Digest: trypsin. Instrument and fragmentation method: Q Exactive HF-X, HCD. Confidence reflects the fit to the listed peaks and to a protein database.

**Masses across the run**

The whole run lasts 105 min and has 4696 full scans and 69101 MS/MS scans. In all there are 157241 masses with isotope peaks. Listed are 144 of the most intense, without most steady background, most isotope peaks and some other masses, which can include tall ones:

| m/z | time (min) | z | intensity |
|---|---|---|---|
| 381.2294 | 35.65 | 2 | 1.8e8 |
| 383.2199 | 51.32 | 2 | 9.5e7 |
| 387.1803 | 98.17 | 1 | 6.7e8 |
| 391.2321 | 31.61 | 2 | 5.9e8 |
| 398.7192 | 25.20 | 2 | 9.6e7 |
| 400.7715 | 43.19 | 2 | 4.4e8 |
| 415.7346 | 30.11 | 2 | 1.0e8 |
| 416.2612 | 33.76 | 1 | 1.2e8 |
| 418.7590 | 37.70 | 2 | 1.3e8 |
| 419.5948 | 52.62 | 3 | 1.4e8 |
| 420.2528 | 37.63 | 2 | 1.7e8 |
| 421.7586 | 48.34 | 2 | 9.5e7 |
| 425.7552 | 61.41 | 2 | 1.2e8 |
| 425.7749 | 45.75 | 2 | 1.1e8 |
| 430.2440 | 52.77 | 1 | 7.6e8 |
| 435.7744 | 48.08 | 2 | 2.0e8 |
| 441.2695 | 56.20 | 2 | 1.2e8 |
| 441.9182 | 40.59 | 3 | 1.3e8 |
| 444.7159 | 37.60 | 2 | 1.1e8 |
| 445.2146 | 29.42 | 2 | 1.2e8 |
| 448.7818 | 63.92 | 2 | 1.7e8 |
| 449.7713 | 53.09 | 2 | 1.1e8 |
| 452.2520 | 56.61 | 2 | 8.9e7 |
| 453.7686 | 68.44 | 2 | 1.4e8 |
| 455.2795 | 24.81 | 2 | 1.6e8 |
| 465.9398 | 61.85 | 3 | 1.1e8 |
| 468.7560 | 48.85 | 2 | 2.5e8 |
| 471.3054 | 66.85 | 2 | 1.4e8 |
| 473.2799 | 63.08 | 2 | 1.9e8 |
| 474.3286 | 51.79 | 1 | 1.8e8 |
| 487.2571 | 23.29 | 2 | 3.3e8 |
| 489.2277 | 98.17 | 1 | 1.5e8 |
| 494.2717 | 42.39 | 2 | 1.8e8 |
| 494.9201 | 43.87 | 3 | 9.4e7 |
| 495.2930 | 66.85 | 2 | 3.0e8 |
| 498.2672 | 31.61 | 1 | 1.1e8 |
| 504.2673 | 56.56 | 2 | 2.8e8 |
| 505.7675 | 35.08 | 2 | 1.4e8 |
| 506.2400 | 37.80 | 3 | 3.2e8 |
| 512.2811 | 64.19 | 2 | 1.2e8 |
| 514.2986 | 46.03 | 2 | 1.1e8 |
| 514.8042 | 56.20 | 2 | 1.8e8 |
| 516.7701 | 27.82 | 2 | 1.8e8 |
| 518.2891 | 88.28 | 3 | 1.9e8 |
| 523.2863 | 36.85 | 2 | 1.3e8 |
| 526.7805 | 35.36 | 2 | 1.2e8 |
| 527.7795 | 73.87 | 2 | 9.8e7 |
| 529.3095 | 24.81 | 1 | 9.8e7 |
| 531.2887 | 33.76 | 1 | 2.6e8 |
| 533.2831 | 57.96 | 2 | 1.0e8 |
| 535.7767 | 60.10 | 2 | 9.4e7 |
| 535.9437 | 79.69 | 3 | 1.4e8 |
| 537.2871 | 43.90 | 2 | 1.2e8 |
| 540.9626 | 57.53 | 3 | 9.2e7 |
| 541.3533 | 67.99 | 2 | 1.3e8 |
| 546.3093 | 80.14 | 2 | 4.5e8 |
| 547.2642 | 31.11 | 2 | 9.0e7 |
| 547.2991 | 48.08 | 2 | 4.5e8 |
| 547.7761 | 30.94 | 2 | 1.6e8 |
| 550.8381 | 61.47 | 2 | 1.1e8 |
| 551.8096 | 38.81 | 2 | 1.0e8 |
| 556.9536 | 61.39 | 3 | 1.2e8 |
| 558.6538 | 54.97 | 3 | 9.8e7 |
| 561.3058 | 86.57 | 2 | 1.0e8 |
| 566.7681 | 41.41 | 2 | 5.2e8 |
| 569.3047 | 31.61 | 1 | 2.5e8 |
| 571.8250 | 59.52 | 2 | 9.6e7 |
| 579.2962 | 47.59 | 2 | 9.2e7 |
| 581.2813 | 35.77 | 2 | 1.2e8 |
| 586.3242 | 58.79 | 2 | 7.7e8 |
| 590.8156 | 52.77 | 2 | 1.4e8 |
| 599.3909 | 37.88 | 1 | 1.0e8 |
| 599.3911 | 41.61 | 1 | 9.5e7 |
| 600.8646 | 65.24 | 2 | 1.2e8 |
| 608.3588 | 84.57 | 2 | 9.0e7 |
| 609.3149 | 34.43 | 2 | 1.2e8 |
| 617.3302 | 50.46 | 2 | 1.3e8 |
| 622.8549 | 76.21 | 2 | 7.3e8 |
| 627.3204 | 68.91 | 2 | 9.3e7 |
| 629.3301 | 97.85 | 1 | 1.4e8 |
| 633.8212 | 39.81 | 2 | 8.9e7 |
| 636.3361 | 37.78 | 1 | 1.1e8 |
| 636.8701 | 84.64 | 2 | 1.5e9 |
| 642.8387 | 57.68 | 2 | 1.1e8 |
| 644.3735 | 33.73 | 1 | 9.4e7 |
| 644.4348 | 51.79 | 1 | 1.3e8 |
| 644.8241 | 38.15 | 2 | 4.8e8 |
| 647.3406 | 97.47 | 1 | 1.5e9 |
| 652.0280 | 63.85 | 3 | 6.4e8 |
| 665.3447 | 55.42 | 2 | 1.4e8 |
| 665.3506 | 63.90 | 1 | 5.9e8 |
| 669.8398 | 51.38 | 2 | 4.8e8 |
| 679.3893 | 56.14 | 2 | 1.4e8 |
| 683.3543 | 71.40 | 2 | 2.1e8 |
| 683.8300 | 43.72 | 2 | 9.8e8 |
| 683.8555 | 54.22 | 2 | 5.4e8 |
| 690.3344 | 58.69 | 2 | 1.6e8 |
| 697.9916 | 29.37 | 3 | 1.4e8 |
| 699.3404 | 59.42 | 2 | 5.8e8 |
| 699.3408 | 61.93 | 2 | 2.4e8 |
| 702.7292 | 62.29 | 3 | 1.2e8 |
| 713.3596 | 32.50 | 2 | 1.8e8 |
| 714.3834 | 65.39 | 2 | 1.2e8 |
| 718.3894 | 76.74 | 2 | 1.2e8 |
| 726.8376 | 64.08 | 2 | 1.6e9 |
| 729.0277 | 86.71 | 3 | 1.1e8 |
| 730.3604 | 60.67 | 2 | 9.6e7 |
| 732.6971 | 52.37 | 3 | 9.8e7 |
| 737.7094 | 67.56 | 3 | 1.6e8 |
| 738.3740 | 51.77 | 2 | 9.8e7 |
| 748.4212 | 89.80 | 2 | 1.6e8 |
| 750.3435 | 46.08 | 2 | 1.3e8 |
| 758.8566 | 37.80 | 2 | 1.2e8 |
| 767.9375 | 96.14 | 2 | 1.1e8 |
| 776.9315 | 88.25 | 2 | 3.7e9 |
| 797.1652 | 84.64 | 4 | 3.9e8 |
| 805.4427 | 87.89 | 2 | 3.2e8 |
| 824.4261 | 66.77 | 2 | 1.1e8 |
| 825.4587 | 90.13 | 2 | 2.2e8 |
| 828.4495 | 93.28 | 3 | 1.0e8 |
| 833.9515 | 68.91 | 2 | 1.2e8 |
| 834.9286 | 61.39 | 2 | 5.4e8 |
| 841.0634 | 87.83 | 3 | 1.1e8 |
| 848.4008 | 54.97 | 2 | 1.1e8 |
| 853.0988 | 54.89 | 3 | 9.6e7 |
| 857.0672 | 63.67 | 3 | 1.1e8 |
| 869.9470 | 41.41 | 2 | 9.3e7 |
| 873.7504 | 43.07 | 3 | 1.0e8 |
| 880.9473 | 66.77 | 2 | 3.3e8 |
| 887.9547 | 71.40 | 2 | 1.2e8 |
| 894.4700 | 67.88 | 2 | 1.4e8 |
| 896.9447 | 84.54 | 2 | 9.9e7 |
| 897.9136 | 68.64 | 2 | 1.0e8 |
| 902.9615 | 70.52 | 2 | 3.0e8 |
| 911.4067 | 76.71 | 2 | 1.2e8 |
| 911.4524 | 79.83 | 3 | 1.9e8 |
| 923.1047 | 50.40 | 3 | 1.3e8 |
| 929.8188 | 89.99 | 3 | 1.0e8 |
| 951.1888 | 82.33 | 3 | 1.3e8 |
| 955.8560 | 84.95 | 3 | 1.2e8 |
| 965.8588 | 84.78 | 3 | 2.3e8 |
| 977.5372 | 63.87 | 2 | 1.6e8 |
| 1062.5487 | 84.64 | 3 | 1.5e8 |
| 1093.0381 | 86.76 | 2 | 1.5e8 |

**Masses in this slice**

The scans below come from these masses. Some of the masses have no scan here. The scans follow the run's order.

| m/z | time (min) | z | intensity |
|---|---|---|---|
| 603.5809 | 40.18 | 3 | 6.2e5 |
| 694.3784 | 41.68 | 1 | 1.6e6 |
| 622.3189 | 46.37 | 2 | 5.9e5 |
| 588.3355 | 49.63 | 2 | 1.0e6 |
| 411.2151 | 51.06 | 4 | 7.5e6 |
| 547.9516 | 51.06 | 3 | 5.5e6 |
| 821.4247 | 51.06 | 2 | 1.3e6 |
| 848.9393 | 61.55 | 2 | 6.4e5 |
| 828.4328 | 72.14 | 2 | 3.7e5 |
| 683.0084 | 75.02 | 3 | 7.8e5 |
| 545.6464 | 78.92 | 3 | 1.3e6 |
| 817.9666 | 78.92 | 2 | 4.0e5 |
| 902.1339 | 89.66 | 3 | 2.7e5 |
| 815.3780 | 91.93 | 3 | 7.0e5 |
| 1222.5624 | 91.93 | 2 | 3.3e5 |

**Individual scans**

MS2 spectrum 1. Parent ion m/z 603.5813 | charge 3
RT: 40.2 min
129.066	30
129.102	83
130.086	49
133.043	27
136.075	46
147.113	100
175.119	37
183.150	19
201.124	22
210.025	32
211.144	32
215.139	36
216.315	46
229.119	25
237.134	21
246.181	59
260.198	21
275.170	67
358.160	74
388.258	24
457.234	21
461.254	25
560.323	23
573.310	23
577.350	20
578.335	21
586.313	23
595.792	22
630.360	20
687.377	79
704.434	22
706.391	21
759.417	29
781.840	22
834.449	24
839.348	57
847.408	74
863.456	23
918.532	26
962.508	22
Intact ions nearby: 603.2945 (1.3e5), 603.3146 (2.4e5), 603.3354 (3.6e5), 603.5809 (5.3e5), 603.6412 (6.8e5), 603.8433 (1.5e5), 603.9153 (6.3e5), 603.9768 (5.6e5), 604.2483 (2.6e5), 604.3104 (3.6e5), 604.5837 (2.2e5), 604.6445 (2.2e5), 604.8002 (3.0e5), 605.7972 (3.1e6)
Interpreted peaks: nothing assigned
Possible identities: not identified

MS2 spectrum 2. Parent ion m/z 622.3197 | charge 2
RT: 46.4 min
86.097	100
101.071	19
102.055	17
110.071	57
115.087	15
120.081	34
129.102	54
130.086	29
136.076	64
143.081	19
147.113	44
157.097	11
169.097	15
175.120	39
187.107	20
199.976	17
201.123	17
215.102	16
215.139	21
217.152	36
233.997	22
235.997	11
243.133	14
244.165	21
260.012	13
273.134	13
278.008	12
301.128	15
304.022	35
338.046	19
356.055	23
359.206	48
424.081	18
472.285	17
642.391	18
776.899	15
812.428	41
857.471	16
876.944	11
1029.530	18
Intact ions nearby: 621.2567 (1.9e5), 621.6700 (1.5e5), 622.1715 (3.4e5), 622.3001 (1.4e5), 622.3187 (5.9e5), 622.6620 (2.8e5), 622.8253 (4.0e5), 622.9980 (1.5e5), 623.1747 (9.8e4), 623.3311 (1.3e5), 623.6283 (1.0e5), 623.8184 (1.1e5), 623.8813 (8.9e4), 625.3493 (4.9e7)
Interpreted peaks: y1 = 175.120; y3 = 359.206; y4 = 472.285; y6 = 642.391; y9 = 857.471; y11 = 1029.530; b2 = 215.102; a2 = 187.107; immonium L/I = 86.097
Possible identities:
#1 VDGDGGTGLIPSR (secure)

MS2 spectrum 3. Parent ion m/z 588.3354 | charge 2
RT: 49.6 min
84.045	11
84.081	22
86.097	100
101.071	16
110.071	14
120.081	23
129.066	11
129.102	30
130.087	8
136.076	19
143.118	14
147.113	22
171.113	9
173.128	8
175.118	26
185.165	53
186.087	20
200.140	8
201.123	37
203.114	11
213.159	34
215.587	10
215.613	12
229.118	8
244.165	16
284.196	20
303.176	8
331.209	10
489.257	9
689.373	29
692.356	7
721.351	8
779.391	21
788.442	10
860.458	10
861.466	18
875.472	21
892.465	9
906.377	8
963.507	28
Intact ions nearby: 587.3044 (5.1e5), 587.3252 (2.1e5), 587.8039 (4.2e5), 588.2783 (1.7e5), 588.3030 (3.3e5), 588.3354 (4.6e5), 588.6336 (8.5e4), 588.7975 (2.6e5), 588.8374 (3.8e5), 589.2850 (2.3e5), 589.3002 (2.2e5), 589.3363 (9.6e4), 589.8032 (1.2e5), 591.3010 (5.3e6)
Interpreted peaks: y1 = 147.113; y7 = 692.356; y8 = 779.391; y9 = 892.465; y10 = 963.507; b2 = 213.159; b3 = 284.196; y1-H2O = 129.102; y1-NH3 = 130.087; a2 = 185.165; immonium K-NH3 = 84.081; immonium L/I = 86.097
Possible identities:
#1 IVALSSSLGNSK (probable)

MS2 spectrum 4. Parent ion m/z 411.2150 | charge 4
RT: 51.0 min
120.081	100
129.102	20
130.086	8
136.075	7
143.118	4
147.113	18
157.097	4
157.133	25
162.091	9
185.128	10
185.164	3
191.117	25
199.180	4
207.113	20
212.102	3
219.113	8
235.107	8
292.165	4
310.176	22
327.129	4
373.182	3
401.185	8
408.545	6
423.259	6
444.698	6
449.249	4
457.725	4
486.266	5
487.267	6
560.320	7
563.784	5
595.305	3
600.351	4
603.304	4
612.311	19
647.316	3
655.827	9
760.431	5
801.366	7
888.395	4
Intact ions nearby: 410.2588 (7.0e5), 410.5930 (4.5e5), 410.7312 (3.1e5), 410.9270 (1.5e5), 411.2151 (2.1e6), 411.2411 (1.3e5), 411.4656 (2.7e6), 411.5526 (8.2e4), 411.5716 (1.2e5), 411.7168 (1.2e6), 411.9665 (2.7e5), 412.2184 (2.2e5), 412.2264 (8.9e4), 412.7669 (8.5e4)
Interpreted peaks: y1 = 147.113; y2 = 310.176; y3 = 423.259; y4 = 560.320; y6 = 760.431; y7²⁺ = 449.249; y9²⁺ = 563.784; y10²⁺ = 612.311; y10³⁺ = 408.545; y11²⁺ = 655.827; b2 = 185.128; y1-H2O = 129.102; y1-NH3 = 130.086; y2-H2O = 292.165; y10-H2O²⁺ = 603.304; y11-NH3²⁺ = 647.316; a2 = 157.133; internal AF-CO = 191.117; internal FS-CO = 207.113; internal PN = 212.102; internal AF = 219.113; internal FS = 235.107; internal PND = 327.129; immonium F = 120.081; immonium Y = 136.075
Possible identities:
#1 LAFSPNDHTVHIYK (secure)

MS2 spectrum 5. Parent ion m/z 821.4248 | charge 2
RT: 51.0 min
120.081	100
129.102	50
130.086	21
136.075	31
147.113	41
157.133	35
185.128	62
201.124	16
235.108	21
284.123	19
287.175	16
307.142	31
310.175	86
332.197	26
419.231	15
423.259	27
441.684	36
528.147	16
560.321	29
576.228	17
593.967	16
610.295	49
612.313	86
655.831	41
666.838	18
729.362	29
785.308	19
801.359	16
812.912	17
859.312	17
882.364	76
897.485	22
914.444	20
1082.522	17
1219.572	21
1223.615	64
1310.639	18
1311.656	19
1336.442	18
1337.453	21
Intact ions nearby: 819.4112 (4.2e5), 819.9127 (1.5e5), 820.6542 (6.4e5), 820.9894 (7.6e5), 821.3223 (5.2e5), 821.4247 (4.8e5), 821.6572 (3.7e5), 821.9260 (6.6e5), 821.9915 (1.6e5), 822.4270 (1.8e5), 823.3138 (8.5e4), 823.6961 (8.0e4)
The same neutral mass as scan 4, at another charge and at about the same time. The peaks in common include scan 4's b2, y1, y2, y3, y4, y10²⁺ and y11²⁺.
Interpreted peaks: y1 = 147.113; y2 = 310.175; y3 = 423.259; y4 = 560.321; y7 = 897.485; y10 = 1223.615; y10²⁺ = 612.313; y11 = 1310.639; y11²⁺ = 655.831; y12²⁺ = 729.362; b2 = 185.128; b3 = 332.197; b4 = 419.231; b10 = 1082.522; b11²⁺ = 610.295; b12²⁺ = 666.838; y1-H2O = 129.102; y1-NH3 = 130.086; a2 = 157.133; precursor-NH3²⁺ = 812.912; internal TV = 201.124; internal FS = 235.108; immonium F = 120.081; immonium Y = 136.075
Possible identities:
#1 LAFSPNDHTVHIYK (secure)

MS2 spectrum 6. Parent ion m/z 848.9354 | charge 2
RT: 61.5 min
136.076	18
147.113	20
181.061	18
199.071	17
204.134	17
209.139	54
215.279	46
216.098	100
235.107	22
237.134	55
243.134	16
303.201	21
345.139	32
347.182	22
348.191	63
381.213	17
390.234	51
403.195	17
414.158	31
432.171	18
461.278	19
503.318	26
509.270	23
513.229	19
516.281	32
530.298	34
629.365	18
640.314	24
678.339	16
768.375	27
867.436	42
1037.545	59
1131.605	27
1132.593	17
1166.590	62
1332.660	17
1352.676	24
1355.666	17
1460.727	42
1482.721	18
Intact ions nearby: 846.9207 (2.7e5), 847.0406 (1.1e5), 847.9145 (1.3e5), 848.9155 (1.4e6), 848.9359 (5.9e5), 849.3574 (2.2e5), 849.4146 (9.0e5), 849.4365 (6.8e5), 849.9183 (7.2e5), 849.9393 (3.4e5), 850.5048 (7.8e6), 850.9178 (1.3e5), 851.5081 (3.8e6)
Interpreted peaks: y10 = 1131.605; y12 = 1332.660; y13 = 1460.727; b2 = 237.134; y9-NH3²⁺ = 509.270; b3-H2O = 347.182; a2 = 209.139
Possible identities:
#1 HVQNSPFSVMVQAPR (uncertain)

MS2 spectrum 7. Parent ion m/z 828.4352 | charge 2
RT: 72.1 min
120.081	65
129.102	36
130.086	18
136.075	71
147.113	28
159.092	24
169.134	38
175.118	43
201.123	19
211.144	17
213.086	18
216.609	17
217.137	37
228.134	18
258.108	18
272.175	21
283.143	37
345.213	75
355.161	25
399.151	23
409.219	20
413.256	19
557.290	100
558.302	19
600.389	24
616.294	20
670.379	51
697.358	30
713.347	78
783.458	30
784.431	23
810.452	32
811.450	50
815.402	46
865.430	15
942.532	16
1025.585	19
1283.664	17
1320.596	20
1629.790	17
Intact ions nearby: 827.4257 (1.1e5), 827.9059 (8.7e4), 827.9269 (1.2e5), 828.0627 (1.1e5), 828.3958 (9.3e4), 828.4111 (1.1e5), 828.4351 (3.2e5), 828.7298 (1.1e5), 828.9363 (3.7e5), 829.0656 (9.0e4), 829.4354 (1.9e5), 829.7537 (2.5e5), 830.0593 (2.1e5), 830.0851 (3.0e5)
Interpreted peaks: nothing assigned
Possible identities: not identified

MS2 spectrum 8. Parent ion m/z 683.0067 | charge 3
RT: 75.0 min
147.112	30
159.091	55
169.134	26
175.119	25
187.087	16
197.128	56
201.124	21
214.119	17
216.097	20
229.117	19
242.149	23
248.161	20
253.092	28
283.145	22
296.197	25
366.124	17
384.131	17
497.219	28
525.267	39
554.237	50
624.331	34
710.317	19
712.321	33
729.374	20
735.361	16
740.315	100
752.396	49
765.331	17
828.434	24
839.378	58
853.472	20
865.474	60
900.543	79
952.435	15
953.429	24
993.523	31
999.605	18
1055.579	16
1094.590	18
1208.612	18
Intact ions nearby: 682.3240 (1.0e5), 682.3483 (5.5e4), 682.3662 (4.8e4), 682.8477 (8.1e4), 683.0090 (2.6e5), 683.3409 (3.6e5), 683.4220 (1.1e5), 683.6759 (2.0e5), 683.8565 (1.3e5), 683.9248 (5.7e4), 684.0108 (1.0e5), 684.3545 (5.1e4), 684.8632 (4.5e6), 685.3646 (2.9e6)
Interpreted peaks: y1 = 147.112; y2 = 248.161; y4 = 525.267; y5 = 624.331; y6 = 752.396; y7 = 865.474; y8 = 993.523; y9 = 1094.590; y10 = 1208.612; b2 = 253.092; b3 = 384.131; b4 = 497.219; b5 = 554.237; b6 = 740.315; b7 = 839.378; b8 = 953.429; y6-NH3 = 735.361; b3-H2O = 366.124; a6 = 712.321; internal VN = 214.119; internal NT = 216.097; internal QL = 242.149; immonium W = 159.091
Possible identities:
#1 HDMLGWVNTQLQVNYTK (secure)

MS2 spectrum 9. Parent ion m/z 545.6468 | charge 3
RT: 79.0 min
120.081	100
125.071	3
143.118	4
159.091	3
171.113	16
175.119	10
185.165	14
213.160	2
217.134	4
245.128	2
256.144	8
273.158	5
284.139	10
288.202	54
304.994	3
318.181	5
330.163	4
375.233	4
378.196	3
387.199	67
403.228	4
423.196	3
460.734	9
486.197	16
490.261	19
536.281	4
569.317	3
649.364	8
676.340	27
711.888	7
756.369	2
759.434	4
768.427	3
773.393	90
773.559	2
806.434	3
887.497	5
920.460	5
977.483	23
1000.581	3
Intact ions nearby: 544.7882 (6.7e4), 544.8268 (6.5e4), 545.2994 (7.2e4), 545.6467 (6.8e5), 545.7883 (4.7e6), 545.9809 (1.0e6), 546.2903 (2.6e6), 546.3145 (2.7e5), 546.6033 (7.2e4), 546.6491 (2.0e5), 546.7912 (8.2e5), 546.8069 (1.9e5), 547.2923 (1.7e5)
Interpreted peaks: y1 = 175.119; y3 = 375.233; y4 = 490.261; y7 = 759.434; y8 = 887.497; y9 = 1000.581; y10²⁺ = 569.317; y13²⁺ = 711.888; y14²⁺ = 768.427; b2 = 213.160; b6²⁺ = 318.181; y2-NH3 = 245.128; a2 = 185.165
Possible identities:
#1 VIGIDHLQGLVDLSR (probable)

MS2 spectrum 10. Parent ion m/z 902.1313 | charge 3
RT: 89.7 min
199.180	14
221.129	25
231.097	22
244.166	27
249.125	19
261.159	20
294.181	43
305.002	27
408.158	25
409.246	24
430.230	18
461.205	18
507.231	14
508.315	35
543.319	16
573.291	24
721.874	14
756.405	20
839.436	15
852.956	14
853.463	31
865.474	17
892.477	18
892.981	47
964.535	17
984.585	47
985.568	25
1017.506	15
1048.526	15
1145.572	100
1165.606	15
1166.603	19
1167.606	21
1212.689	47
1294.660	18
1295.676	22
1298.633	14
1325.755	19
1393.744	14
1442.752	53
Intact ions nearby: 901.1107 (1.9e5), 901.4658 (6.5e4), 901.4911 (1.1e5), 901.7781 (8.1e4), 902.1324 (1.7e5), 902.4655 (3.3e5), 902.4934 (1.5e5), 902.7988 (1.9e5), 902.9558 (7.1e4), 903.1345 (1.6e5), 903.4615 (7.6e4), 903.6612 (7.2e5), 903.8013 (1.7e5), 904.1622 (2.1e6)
Interpreted peaks: y9 = 1048.526; y10 = 1145.572; y10²⁺ = 573.291; y13 = 1442.752; y13²⁺ = 721.874; b7 = 756.405; b8 = 853.463; b12-CH4SO = 1295.676; a2 = 199.180; internal PYM(ox) = 408.158
Possible identities:
#1 IIIETDAPYM(ox)VPSLPLSQLDETSR (uncertain)

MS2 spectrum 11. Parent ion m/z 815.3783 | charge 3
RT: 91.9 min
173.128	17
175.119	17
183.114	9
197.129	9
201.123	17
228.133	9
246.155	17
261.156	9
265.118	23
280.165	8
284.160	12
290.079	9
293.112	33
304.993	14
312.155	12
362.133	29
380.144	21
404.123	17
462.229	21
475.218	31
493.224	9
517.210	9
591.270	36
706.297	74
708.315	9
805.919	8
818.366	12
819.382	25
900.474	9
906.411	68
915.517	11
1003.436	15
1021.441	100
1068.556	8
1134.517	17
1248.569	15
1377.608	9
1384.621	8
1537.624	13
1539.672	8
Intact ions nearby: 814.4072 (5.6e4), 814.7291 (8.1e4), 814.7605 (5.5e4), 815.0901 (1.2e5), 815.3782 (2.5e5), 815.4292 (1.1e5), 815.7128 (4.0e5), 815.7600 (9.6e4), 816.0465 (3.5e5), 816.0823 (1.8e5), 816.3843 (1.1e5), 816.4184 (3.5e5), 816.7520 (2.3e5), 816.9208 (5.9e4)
Interpreted peaks: y1 = 175.119; y2 = 246.155; y4 = 462.229; y5 = 591.270; y6 = 706.297; y7 = 819.382; y8 = 906.411; y9 = 1021.441; y10 = 1134.517; y11 = 1248.569; y12 = 1377.608; y13 = 1537.624; b2 = 293.112; b3 = 380.144; b4 = 493.224; y9-H2O = 1003.436; b3-H2O = 362.133; b4-H2O = 475.218; a2 = 265.118; internal SI-CO = 173.128; internal SI-H2O = 183.114; internal SI = 201.123; internal NL = 228.133; internal C(cam)E = 290.079; internal C(cam)EN = 404.123
Possible identities:
#1 YESIISTLC(cam)ENLDSLDESEAR (secure)

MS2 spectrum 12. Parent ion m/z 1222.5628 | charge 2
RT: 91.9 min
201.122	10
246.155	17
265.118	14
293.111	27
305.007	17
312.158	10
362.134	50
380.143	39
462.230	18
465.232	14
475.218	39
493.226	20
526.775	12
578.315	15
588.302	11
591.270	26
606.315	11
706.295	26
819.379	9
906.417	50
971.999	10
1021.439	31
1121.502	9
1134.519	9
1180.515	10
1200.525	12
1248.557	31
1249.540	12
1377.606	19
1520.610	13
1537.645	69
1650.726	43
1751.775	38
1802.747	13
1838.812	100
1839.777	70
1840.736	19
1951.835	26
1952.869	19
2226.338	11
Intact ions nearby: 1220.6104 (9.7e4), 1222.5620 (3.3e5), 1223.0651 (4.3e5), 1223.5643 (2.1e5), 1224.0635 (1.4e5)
The same neutral mass as scan 11, at another charge and at about the same time. Recurring here: scan 11's y6, y7, y8, y9, y10, y11, y12 and y13.
Interpreted peaks: y2 = 246.155; y4 = 462.230; y5 = 591.270; y6 = 706.295; y7 = 819.379; y8 = 906.417; y9 = 1021.439; y10 = 1134.519; y11 = 1248.557; y12 = 1377.606; y13 = 1537.645; y14 = 1650.726; y15 = 1751.775; y16 = 1838.812; b2 = 293.111; b3 = 380.143; b4 = 493.226; b5 = 606.315; y13-NH3 = 1520.610; b3-H2O = 362.134; b4-H2O = 475.218; b5-H2O = 588.302; a2 = 265.118; a4 = 465.232; a5 = 578.315; internal SI = 201.122
Possible identities:
#1 YESIISTLC(cam)ENLDSLDESEAR (secure)

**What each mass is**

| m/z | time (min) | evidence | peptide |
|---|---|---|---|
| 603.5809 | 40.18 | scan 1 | no label |
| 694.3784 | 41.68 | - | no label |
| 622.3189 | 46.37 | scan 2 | VDGDGGTGLIPSR |
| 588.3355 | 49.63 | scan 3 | IVALSSSLGNSK |
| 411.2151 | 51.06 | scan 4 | LAFSPNDHTVHIYK |
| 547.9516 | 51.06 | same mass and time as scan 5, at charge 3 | LAFSPNDHTVHIYK |
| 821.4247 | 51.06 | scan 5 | LAFSPNDHTVHIYK |
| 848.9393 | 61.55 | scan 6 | HVQNSPFSVMVQAPR (uncertain) |
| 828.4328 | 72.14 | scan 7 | no label |
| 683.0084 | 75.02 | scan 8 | HDMLGWVNTQLQVNYTK |
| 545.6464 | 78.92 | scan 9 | VIGIDHLQGLVDLSR |
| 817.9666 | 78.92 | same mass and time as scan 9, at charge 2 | VIGIDHLQGLVDLSR |
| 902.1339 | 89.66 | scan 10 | IIIETDAPYM(ox)VPSLPLSQLDETSR (uncertain) |
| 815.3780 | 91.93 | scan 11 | YESIISTLC(cam)ENLDSLDESEAR |
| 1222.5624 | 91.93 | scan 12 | YESIISTLC(cam)ENLDSLDESEAR |